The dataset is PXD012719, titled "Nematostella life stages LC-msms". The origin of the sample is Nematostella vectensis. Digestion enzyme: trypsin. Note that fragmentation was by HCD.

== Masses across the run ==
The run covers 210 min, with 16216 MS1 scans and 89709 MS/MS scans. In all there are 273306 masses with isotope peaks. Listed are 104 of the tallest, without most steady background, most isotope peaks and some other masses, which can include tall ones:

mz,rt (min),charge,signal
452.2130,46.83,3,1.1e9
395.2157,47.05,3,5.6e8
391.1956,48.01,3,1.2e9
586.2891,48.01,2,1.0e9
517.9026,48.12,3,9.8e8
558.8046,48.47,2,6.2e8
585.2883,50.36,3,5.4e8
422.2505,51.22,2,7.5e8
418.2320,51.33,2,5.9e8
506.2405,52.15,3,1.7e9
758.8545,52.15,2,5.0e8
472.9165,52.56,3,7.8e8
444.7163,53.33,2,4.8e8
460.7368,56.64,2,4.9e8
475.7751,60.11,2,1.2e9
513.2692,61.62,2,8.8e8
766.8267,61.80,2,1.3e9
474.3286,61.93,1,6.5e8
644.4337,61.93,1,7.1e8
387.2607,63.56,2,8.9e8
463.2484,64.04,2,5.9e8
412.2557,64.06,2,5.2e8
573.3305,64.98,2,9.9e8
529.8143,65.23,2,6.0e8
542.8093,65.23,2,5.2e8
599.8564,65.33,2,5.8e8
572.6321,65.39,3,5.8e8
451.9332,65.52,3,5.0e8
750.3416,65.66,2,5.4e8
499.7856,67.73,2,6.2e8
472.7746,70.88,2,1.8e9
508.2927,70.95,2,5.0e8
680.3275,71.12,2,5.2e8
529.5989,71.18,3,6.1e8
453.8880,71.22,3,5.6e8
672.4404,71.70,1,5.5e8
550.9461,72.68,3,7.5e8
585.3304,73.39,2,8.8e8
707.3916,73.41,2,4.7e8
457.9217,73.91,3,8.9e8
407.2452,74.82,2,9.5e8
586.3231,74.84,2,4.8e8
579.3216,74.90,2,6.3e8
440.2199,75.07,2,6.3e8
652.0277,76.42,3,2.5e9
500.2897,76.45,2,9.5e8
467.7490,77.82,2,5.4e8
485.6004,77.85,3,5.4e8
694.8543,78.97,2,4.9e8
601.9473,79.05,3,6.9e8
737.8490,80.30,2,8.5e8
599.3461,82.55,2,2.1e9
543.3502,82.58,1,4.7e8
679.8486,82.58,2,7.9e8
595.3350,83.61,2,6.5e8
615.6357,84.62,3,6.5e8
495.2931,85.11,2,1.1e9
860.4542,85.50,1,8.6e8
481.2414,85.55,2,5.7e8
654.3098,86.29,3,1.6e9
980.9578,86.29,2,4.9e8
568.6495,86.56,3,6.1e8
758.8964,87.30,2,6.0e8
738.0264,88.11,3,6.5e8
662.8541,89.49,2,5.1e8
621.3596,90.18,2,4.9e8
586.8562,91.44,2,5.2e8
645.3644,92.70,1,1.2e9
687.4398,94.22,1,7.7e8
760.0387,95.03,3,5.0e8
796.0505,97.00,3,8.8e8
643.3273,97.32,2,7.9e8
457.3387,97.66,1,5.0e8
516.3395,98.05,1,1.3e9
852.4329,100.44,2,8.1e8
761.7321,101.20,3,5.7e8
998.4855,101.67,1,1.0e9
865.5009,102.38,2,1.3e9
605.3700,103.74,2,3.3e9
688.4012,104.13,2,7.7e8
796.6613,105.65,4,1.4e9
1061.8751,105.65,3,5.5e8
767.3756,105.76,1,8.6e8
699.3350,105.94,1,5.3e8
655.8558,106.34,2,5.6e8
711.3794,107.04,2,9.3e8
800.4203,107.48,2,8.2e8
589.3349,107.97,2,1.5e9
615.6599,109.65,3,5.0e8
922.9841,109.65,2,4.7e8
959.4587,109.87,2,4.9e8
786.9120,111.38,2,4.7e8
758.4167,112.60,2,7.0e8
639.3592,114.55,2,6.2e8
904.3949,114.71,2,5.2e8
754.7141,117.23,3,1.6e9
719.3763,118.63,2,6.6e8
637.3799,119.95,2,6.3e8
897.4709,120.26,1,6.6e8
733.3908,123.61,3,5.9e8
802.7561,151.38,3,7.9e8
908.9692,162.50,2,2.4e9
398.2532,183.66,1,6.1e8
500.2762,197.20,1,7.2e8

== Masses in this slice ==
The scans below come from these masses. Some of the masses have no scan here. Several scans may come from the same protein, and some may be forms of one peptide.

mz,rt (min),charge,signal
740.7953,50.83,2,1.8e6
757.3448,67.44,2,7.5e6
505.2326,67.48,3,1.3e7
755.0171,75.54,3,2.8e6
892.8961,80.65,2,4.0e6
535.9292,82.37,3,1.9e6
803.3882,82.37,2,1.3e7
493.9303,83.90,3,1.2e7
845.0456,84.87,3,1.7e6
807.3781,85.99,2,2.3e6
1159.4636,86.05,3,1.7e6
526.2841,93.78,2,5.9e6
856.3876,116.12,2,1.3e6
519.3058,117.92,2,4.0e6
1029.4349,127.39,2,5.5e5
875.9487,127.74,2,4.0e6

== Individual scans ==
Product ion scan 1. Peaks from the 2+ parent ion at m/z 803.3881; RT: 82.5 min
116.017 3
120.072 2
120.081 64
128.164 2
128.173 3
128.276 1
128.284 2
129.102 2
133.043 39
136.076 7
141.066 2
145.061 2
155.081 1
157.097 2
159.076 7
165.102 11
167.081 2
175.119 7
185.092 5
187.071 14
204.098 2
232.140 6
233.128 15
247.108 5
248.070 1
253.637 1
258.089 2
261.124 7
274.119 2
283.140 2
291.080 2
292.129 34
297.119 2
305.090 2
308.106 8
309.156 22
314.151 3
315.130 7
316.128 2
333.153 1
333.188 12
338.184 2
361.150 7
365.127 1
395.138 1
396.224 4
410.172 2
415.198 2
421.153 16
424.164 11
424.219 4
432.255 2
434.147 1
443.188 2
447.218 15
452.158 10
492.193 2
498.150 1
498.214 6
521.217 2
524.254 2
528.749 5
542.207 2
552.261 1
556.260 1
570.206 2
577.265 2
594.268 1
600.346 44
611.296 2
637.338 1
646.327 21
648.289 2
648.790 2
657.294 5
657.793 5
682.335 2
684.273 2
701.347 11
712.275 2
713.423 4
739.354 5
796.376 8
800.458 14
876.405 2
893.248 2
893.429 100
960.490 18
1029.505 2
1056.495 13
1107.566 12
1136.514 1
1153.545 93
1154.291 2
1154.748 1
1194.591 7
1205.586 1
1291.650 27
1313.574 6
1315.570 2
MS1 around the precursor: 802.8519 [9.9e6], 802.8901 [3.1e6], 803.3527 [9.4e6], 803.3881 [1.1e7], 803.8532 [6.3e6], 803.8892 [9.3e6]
Fragment annotation: y1 +R 175.12, y2 +G 232.14, y3 +T 333.19, y4 +V 432.26, y6 +PA 600.35, y7 +L 713.42, y8 +S 800.46, y9 +C[+57.0215] 960.49, y10 +F 1107.57, y11 +S 1194.59, y12 +P 1291.65, y12++ 646.33, b2 +GE 187.07, b3 +Q 315.13, y13-H2O++ 701.35, b3-H2O 297.12, a2 159.08, internal SFC[+57.0215] 395.14, internal PSFC[+57.0215] 492.19, imm(F) 120.08, imm(C(cam)) 133.04
Top candidate: GEQPSFC[+57.0215]SLPAVTGR
Reliability: high
From: BPTI/Kunitz inhibitor domain-containing protein (NEMVEDRAFT_v1g102600, A7S322)

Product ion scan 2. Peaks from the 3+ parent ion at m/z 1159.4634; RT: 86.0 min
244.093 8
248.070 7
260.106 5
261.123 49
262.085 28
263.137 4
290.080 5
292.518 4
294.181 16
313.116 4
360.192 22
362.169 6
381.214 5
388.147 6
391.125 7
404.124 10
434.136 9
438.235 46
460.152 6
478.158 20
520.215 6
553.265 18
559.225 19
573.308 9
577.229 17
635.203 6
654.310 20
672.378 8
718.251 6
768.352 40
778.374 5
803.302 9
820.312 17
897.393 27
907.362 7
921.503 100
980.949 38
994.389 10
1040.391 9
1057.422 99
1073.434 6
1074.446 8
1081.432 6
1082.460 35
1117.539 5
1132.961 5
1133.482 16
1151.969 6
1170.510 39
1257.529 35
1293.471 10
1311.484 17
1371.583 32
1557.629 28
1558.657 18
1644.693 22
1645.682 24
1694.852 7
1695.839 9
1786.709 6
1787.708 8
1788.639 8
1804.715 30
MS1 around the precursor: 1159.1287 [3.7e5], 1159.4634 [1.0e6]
Fragment annotation: y2 +FK 294.18, y3 +S 381.21, y4 +G 438.24, y5 +D 553.27, y6 +T 654.31, y7 +N 768.35, y8 +E 897.39, y9 +C[+57.0215] 1057.42, y10 +I 1170.51, y11 +S 1257.53, y12 +N 1371.58, y14 +GE 1557.63, y15 +S 1644.69, y16 +C[+57.0215] 1804.72, y19++ +PYV 1082.46, y20++ +T 1132.96, b2 +TC[+57.0215] 262.09, b4 +TD 478.16, b5 +V 577.23, b7 +NE 820.31, b11 1311.48, y9-NH3 1040.39, y9-H2O++ 520.22, y16-H2O 1786.71, y16-NH3 1787.71, y19-H2O++ 1073.43, b4-H2O 460.15, b5-H2O 559.23, b11-H2O 1293.47, internal NE 244.09, internal C[+57.0215]S 248.07, internal VC[+57.0215] 260.11, internal PY 261.12, internal YV 263.14, internal EC[+57.0215] 290.08, internal PYV 360.19, internal TPY 362.17, internal SGEN 388.15, internal EC[+57.0215]T 391.13, internal NEC[+57.0215] 404.12, internal C[+57.0215]SGE 434.14
Top candidate: TC[+57.0215]TDVNEC[+57.0215]TETPYVC[+57.0215]SGENSIC[+57.0215]ENTDGSFK via the M+2 peak
Reliability: high
From: EGF-like domain-containing protein (NEMVEDRAFT_v1g102616, A7S357)

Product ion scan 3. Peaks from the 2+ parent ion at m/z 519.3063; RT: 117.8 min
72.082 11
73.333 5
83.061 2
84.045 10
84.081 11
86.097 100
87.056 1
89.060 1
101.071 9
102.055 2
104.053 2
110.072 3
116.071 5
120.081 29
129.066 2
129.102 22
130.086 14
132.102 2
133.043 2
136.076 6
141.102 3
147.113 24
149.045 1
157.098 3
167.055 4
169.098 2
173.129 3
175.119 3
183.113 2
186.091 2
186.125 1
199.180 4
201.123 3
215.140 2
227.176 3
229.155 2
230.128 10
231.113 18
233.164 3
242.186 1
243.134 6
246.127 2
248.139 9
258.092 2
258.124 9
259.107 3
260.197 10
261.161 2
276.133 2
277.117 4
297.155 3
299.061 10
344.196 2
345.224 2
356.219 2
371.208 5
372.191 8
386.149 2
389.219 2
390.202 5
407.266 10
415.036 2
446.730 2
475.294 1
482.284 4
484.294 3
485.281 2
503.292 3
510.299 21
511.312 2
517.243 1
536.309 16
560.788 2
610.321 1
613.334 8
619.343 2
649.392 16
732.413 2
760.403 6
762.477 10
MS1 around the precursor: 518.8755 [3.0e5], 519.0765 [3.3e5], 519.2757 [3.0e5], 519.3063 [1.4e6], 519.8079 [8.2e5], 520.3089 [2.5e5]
Fragment annotation: y1 +K 147.11, y2 +L 260.20, y3 +F 407.27, y4 +E 536.31, y5 +L 649.39, y6 +L 762.48, b2 +QF 276.13, b3 +L 389.22, y1-H2O 129.10, y1-NH3 130.09, y2-H2O 242.19, b2-H2O 258.12, b2-NH3 259.11, b3-H2O 371.21, b3-NH3 372.19, b4-H2O 484.29, b4-NH3 485.28, b5-H2O 613.33, b6-H2O 760.40, a1 101.07, a2 248.14, precursor-H2O++ 510.30, internal LL-CO 199.18, internal LE-CO 215.14, internal LL 227.18, internal FL-CO 233.16, internal LE 243.13, internal FL 261.16, internal EF 277.12, internal LLE 356.22, internal LEF 390.20, imm(E-H2O) 84.05, imm(K-NH3) 84.08, imm(L/I) 86.10, imm(E) 102.06, imm(F) 120.08
Top candidate: QFLLEFLK
Reliability: high
From: VWFA domain-containing protein (NEMVEDRAFT_v1g149189, A7T7P9)

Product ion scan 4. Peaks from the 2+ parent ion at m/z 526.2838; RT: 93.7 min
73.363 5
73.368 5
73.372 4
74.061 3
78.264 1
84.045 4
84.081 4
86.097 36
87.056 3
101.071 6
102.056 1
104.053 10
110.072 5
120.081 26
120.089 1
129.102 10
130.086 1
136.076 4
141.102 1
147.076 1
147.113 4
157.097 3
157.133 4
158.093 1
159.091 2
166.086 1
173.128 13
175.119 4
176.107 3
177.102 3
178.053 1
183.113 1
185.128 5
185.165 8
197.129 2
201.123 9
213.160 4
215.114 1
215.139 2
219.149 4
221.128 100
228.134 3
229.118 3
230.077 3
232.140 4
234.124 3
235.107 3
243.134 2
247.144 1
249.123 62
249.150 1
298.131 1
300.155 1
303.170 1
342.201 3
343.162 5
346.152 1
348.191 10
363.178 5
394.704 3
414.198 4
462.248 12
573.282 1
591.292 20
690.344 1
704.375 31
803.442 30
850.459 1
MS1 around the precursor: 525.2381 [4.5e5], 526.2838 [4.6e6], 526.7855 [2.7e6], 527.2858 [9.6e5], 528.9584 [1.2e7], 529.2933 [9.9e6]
Fragment annotation: y1 +R 175.12, y2 +G 232.14, y6 704.38, y7 +V 803.44, b2 +TF 249.12, b3 +V 348.19, y1-NH3 158.09, y2-NH3 215.11, a1 74.06, a2 221.13, internal FV-CO 219.15, internal FV 247.14, imm(L/I) 86.10, imm(M) 104.05, imm(F) 120.08
Top candidate: TFVDMLIGR
Reliability: medium
From: WASH complex subunit strumpellin (NEMVEDRAFT_v1g105068, A7S567), if the peptide is right

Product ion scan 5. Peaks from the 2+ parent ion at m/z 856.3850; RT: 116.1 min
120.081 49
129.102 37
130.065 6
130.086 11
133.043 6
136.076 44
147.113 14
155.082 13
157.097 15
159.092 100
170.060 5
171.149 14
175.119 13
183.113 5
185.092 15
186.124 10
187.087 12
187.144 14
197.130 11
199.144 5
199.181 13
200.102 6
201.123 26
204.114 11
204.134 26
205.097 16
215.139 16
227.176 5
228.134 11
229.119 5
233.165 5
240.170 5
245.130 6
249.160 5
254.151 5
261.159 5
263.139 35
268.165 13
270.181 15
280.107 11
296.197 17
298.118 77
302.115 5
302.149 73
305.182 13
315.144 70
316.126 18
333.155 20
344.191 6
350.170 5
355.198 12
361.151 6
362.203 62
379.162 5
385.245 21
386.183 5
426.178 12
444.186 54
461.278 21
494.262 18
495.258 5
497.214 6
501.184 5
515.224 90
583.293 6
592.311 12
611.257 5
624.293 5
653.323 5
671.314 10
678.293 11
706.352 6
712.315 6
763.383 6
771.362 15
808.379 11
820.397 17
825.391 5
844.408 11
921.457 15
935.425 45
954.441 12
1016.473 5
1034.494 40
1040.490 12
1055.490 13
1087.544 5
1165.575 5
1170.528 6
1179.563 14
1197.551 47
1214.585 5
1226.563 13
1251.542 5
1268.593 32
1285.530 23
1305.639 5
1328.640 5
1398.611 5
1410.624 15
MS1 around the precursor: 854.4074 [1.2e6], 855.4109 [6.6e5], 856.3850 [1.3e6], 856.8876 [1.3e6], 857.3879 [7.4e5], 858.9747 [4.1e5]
Fragment annotation: y1 +K 147.11, y2 +G 204.13, y3 +T 305.18, y4 +G 362.20, y6 +MV 592.31, y7 +N 706.35, y8 +N 820.40, y9 +D 935.43, y10 +V 1034.49, y11 +Y 1197.55, y12 +A 1268.59, b2 +[+42.0106]-SW 316.13, b3 +Q 444.19, b4 +A 515.22, b5 +Y 678.29, y1-H2O 129.10, y1-NH3 130.09, y2-H2O 186.12, y4-H2O 344.19, y10-H2O 1016.47, b2-H2O 298.12, b3-H2O 426.18, b4-H2O 497.21, internal VG 157.10, internal QA 200.10, internal YV 263.14, internal WQ 315.14, internal WQA 386.18, imm(Y) 136.08, imm(W) 159.09
Top candidate: [+42.0106]-SWQAYVDNNMVGTGK
Reliability: fairly high
From: Profilin (NEMVEDRAFT_v1g171063, A7SIX3)

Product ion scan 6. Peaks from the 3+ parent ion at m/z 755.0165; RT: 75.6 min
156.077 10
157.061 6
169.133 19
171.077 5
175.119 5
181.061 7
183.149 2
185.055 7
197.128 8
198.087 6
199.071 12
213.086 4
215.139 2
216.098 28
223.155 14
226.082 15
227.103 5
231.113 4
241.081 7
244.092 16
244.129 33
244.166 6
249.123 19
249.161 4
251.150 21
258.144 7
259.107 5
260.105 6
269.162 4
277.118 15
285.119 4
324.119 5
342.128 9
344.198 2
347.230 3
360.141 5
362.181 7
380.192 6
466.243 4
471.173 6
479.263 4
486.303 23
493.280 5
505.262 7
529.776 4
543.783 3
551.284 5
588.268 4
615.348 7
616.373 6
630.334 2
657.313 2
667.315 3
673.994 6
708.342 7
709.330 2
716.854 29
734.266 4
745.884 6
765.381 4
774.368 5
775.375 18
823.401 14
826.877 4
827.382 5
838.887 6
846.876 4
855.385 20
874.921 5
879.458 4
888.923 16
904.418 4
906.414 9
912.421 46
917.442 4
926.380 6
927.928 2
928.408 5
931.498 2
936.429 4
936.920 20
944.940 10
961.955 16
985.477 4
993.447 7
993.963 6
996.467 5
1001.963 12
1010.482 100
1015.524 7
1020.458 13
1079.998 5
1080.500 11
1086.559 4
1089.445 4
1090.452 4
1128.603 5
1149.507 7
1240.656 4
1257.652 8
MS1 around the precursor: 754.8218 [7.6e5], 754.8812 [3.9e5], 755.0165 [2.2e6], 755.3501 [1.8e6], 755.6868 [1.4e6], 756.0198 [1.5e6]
Fragment annotation: y4 505.26, y14++ 826.88, y15++ +G 855.39, y16++ +Y 936.92, b2 +EF 277.12, b6 667.32, y2-H2O 258.14, y4-H2O++ 244.13, y15-NH3++ 846.88, y16-NH3++ 928.41, b2-H2O 259.11, a2 249.12, y14++ 13C 827.38
Top candidate: EFIYGGC[+57.0215]NGNLNRFDTQEK via the M+1 peak
Reliability: fairly high
From: BPTI/Kunitz inhibitor domain-containing protein (NEMVEDRAFT_v1g102600, A7S322)

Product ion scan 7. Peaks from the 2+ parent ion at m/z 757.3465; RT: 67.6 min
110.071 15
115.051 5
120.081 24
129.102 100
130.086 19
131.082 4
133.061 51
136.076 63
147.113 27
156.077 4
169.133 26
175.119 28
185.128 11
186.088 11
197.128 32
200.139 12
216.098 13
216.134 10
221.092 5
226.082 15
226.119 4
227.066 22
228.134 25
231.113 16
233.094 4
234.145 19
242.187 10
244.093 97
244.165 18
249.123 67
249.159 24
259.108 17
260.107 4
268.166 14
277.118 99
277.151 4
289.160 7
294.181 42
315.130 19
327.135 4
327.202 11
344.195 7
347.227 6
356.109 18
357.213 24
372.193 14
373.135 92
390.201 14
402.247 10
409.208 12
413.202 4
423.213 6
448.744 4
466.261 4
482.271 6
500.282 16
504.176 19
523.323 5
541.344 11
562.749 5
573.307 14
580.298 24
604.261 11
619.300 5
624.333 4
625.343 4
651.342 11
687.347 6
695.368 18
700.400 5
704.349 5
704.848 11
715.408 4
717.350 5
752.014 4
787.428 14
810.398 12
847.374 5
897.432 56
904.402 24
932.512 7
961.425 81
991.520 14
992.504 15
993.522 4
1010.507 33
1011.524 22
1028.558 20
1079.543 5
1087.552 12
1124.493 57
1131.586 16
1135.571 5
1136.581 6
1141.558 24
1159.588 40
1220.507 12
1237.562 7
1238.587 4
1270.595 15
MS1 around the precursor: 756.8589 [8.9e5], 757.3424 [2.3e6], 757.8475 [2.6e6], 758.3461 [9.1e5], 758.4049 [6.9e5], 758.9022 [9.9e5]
Fragment annotation: y1 +R 175.12, y2 +N 289.16, y3 +L 402.25, y5 +GN 573.31, y6 +N 687.35, y7 +C[+57.0215] 847.37, y8 +G 904.40, y9 +G 961.43, y10 +Y 1124.49, y10++ 562.75, y11 +I 1237.56, y11++ 619.30, b2 +EF 277.12, b3 +I 390.20, b2-H2O 259.11, b3-H2O 372.19, a2 249.12, imm(F) 120.08, imm(Y) 136.08
Top candidate: EFIYGGC[+57.0215]NGNLNR
Reliability: high
From: BPTI/Kunitz inhibitor domain-containing protein (NEMVEDRAFT_v1g102600, A7S322)

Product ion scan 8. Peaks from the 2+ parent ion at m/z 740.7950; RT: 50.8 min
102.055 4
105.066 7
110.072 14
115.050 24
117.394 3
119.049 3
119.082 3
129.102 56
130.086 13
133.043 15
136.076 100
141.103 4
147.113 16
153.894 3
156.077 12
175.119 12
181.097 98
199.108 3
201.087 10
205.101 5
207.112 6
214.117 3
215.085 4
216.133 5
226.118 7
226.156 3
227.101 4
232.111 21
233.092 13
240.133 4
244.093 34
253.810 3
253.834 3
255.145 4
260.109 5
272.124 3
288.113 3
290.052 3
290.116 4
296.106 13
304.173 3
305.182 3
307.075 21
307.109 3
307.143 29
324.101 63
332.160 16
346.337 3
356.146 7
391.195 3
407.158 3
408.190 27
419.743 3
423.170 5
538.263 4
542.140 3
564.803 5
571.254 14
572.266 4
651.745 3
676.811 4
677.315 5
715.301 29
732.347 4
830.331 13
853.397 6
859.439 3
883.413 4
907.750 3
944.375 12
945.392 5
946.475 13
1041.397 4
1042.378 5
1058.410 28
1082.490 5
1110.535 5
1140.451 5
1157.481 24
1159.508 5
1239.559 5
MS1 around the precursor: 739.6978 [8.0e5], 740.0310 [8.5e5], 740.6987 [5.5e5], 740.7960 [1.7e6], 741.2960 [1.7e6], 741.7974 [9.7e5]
Fragment annotation: y1 +K 147.11, y2 +C[+57.0215] 307.14, y3 +T 408.19, y4 +Y 571.25, y6 +GS 715.30, y7 +D 830.33, y8 +N 944.38, y9 +N 1058.41, y10 +V 1157.48, b2 +YC[+57.0215] 324.10, b3 +V 423.17, y1-H2O 129.10, y1-NH3 130.09, y2-NH3 290.12, y7-NH3++ 407.16, y9-NH3 1041.40, y10-NH3 1140.45, a2 296.11, internal VN 214.12, imm(C(cam)) 133.04, imm(Y) 136.08
Top candidate: YC[+57.0215]VNNDGSYTC[+57.0215]K
Reliability: high
From: EGF-like domain-containing protein (NEMVEDRAFT_v1g102616, A7S357)

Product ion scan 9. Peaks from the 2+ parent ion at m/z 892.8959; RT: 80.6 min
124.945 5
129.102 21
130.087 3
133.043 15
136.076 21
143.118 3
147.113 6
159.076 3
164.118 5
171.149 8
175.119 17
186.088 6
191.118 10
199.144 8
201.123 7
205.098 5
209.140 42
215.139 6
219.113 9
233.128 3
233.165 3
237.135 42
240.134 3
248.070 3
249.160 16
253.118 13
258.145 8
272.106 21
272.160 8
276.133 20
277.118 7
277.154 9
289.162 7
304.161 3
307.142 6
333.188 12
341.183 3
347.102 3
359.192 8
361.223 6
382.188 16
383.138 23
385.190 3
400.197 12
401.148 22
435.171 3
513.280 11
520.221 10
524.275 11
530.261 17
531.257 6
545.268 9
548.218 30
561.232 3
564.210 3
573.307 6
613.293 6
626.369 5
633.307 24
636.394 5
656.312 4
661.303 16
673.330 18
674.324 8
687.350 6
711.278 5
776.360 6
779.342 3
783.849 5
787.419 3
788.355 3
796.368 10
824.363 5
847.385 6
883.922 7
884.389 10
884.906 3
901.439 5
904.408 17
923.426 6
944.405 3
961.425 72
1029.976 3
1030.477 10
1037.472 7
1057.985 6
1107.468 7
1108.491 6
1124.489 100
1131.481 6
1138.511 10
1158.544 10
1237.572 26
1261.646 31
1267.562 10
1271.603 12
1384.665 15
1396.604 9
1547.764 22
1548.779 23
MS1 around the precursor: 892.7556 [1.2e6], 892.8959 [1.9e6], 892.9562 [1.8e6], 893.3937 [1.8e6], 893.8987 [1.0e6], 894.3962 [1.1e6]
Relative to scan 7, the neutral mass is about 271.10 Da heavier. Shared peaks include scan 7's y2, y5, y6, y7, y8, y9, y10 and y11. Moved by the same mass: that scan's b2 to 548.22 (b4 here), b3 to 661.30 (b5 here).
Fragment annotation: y1 +R 175.12, y2 +N 289.16, y5 +GNL 573.31, y6 +N 687.35, y7 +C[+57.0215] 847.39, y8 +G 904.41, y9 +G 961.43, y10 +Y 1124.49, y11 +I 1237.57, b2 +C[+39.9949]K 272.11, b3 +E 401.15, b4 +F 548.22, b5 +I 661.30, b6 +Y 824.36, y9-NH3 944.41, y10-NH3 1107.47, b3-H2O 383.14, a4 520.22, a5 633.31, a6 796.37, precursor-NH3++ 884.39, imm(C(cam)) 133.04, imm(Y) 136.08
Top candidate: C[+39.9949]KEFIYGGC[+57.0215]NGNLNR
Reliability: medium
From: BPTI/Kunitz inhibitor domain-containing protein (NEMVEDRAFT_v1g102600, A7S322), if the peptide is right

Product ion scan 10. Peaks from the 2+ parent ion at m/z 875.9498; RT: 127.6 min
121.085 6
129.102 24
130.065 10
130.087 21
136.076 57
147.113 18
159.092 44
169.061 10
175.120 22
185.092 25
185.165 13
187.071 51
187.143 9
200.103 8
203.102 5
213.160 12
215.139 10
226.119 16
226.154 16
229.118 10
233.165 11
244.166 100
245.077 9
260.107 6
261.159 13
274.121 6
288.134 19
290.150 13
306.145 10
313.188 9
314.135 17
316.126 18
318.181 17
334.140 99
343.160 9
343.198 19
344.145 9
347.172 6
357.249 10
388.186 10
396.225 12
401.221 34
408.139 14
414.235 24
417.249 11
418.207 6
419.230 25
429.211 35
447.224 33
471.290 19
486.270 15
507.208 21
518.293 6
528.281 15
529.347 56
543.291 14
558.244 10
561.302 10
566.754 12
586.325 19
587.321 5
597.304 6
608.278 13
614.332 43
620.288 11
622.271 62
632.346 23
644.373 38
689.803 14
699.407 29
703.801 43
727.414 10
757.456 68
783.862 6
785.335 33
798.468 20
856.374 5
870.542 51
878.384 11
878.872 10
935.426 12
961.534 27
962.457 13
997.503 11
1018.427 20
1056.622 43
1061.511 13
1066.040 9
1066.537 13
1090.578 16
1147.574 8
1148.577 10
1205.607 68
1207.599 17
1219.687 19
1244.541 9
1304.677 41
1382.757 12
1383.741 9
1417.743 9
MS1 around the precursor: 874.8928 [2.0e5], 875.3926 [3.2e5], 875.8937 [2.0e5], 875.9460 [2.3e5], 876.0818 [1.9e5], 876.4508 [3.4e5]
Fragment annotation: y1 +K 147.11, y2 +P 244.17, y3 +I 357.25, y4 +N 471.29, y5 +D 586.33, y6 +L 699.41, y7 +V 798.47, y8 +Y 961.53, y9 +E 1090.58, y10 +D 1205.61, y11 +V 1304.68, y12 +L 1417.74, b2 +EG 187.07, b3 +F 334.14, b4 +L 447.22, y1-H2O 129.10, y1-NH3 130.09, y2-H2O 226.15, b2-H2O 169.06, b3-H2O 316.13, b4-H2O 429.21, b5-H2O 528.28, b10-H2O 1147.57, a3 306.15, a4 419.23, internal GFL 318.18, internal LDN 343.16, internal VDE 344.15, internal DEY 408.14, internal GFLV 417.25, internal VDEY 507.21, imm(Y) 136.08, b10-H2O 13C 1148.58
Top candidate: EGFLVDEYVLDNIPK
Reliability: high
From: WASH complex subunit strumpellin (NEMVEDRAFT_v1g105068, A7S567)

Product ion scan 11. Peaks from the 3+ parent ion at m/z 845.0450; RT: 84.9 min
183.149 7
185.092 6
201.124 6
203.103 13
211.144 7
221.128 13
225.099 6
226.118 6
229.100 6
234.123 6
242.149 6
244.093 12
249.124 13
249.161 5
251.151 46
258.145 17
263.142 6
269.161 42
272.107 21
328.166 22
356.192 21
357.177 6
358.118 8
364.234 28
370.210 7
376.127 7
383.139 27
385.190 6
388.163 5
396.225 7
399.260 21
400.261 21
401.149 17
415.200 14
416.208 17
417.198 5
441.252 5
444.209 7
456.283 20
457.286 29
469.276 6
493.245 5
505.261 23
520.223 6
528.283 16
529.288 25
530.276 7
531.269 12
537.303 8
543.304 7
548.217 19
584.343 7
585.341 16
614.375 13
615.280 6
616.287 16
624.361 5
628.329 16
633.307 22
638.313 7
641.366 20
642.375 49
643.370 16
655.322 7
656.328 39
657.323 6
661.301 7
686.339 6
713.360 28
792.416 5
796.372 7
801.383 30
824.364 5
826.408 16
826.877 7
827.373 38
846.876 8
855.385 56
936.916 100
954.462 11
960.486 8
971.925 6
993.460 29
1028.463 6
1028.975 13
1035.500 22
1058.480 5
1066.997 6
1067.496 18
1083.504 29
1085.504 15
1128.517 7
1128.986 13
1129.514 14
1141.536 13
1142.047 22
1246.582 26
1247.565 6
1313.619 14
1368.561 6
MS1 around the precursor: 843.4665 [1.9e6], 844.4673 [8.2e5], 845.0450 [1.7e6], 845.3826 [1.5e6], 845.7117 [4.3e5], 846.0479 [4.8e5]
Fragment annotation: y4 505.26, y14++ 826.88, y15++ +G 855.39, y16++ +Y 936.92, y17++ +I 993.46, y18++ +F 1067.00, b2 +C[+39.9949]K 272.11, b3 +E 401.15, b4 +F 548.22, b5 +I 661.30, b6 +Y 824.36, y2-H2O 258.15, y15-NH3++ 846.88, y18-NH3++ 1058.48, b3-H2O 383.14, a4 520.22, a5 633.31, a6 796.37
Top candidate: C[+39.9949]KEFIYGGC[+57.0215]NGNLNRFDTQEK
Reliability: low
From: BPTI/Kunitz inhibitor domain-containing protein (NEMVEDRAFT_v1g102600, A7S322), if the peptide is right

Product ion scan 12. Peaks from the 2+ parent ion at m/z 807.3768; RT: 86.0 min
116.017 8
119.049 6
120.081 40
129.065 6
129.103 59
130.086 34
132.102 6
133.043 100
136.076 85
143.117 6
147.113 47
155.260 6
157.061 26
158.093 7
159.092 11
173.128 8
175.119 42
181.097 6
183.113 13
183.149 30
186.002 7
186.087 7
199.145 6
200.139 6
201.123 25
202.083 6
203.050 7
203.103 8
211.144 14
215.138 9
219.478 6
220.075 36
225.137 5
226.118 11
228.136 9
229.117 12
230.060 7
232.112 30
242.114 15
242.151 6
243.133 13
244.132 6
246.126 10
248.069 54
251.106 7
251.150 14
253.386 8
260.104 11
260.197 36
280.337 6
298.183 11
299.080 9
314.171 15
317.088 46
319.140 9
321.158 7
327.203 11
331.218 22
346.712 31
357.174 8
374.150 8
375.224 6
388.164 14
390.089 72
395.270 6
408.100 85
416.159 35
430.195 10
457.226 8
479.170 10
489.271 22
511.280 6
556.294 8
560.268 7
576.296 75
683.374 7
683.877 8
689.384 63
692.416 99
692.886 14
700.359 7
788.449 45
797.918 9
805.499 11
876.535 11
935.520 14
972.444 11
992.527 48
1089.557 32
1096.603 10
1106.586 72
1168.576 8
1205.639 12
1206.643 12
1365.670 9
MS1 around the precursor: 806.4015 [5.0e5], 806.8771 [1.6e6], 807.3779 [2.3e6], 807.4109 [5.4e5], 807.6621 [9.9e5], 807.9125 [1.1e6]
Fragment annotation: y1 +K 147.11, y2 +L 260.20, y3 +D 375.22, y4 +N 489.27, y5 +S 576.30, y6 +L 689.38, y7 +V 788.45, y8 +F 935.52, y9 +G 992.53, y10 +N 1106.59, y11 +V 1205.64, y12 +C[+57.0215] 1365.67, b2 +C[+57.0215]S 248.07, b3 +C[+57.0215] 408.10, y1-H2O 129.10, y1-NH3 130.09, y10-NH3 1089.56, b2-H2O 230.06, b3-H2O 390.09, a1 133.04, a2 220.08, internal LS-CO 173.13, internal LS-H2O 183.11, internal LS 201.12, internal SN 202.08, internal DL 229.12, internal C[+57.0215]V-CO 232.11, internal C[+57.0215]V 260.10, internal NGF 319.14, internal C[+57.0215]VN 374.15, internal LSND 430.20, imm(F) 120.08, y11 13C 1206.64
Top candidate: C[+57.0215]SC[+57.0215]VNGFVLSNDLK via the M+1 peak
Reliability: high
From: EGF-like domain-containing protein (NEMVEDRAFT_v1g102616, A7S357)

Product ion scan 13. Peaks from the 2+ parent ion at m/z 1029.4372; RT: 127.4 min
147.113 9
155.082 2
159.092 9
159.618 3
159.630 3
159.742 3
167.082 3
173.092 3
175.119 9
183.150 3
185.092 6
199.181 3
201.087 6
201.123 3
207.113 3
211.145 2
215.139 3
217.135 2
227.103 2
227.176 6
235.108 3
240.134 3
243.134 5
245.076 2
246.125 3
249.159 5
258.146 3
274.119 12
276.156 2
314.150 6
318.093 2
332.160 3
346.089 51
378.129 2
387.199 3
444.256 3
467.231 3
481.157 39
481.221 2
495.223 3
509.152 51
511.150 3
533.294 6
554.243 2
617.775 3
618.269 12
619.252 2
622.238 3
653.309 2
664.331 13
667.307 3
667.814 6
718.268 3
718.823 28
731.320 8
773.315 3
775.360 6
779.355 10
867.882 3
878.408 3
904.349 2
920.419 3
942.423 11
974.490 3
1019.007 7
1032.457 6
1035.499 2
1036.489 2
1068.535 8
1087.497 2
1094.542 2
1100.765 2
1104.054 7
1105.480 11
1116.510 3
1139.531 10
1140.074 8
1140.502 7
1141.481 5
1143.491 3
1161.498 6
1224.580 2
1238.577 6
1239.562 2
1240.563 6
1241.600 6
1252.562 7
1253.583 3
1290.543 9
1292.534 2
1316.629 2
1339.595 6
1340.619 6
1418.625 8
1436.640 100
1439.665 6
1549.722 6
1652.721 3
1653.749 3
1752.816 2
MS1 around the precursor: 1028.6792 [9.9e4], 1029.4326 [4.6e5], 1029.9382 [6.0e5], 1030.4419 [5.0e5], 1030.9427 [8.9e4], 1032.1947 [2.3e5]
Fragment annotation: y1 +K 147.11, y2 +E 276.16, y4 +KE 533.29, y5 +M 664.33, y6 +D 779.36, y7 +Y 942.42, y8 +Y 1105.48, y9 +F 1252.56, y10 +S 1339.60, y11 +P 1436.64, y11++ 718.82, y12 +I 1549.72, y12++ 775.36, b3 +C[+39.9949]MA 346.09, b4 +Y 509.15, b5 +I 622.24, y2-H2O 258.15, y9-H2O++ 617.78, y9-NH3++ 618.27, y11-H2O 1418.63, a3 318.09, a4 481.16, internal PS-H2O 167.08, internal IP-CO 183.15, internal PS 185.09, internal AY-CO 207.11, internal IP 211.15, internal AY 235.11, internal PSF-H2O 314.15, internal PSF 332.16, internal PSFY 495.22, internal PSFYYD 773.32
Top candidate: C[+39.9949]MAYIPSFYYDMKEEK
Reliability: medium
From: BPTI/Kunitz inhibitor domain-containing protein (NEMVEDRAFT_v1g102600, A7S322), if the peptide is right

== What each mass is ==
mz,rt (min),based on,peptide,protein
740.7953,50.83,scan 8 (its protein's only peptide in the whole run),YC[+57.0215]VNNDGSYTC[+57.0215]K,EGF-like domain-containing protein (A7S357) (rests on one peptide)
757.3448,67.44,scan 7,EFIYGGC[+57.0215]NGNLNR,BPTI/Kunitz inhibitor domain-containing protein (A7S322)
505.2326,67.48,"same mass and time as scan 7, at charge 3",EFIYGGC[+57.0215]NGNLNR,BPTI/Kunitz inhibitor domain-containing protein (A7S322)
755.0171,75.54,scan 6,EFIYGGC[+57.0215]NGNLNRFDTQEK via the M+1 peak,BPTI/Kunitz inhibitor domain-containing protein (A7S322)
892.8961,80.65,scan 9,C[+39.9949]KEFIYGGC[+57.0215]NGNLNR (uncertain),"BPTI/Kunitz inhibitor domain-containing protein (A7S322), if the peptide is right"
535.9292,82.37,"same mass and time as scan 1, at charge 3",GEQPSFC[+57.0215]SLPAVTGR,BPTI/Kunitz inhibitor domain-containing protein (A7S322)
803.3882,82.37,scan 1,GEQPSFC[+57.0215]SLPAVTGR,BPTI/Kunitz inhibitor domain-containing protein (A7S322)
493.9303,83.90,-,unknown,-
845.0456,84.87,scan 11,C[+39.9949]KEFIYGGC[+57.0215]NGNLNRFDTQEK (only a guess),"BPTI/Kunitz inhibitor domain-containing protein (A7S322), if the peptide is right"
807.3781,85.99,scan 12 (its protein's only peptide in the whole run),C[+57.0215]SC[+57.0215]VNGFVLSNDLK via the M+1 peak,EGF-like domain-containing protein (A7S357) (rests on one peptide)
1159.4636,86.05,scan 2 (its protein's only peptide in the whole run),TC[+57.0215]TDVNEC[+57.0215]TETPYVC[+57.0215]SGENSIC[+57.0215]ENTDGSFK via the M+2 peak,EGF-like domain-containing protein (A7S357) (rests on one peptide)
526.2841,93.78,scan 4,TFVDMLIGR (uncertain),"WASH complex subunit strumpellin (A7S567), if the peptide is right"
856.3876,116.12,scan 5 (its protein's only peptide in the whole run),[+42.0106]-SWQAYVDNNMVGTGK,Profilin (A7SIX3) (rests on one peptide)
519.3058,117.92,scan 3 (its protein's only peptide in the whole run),QFLLEFLK,VWFA domain-containing protein (A7T7P9) (rests on one peptide)
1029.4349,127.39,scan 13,C[+39.9949]MAYIPSFYYDMKEEK (uncertain),"BPTI/Kunitz inhibitor domain-containing protein (A7S322), if the peptide is right"
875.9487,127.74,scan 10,EGFLVDEYVLDNIPK,WASH complex subunit strumpellin (A7S567)

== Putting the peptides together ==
- Scans 1, 6 and 7: 3 peptides of BPTI/Kunitz inhibitor domain-containing protein (NEMVEDRAFT_v1g102600, A7S322). These scans cover residues 3-17 and 36-54 of its 62 residues. Scans 9, 11 and 13 may belong here too.
- Scans 2, 8 and 12: 3 peptides of EGF-like domain-containing protein (NEMVEDRAFT_v1g102616, A7S357). These scans cover residues 191-202, 385-414 and 622-635 of its 720 residues.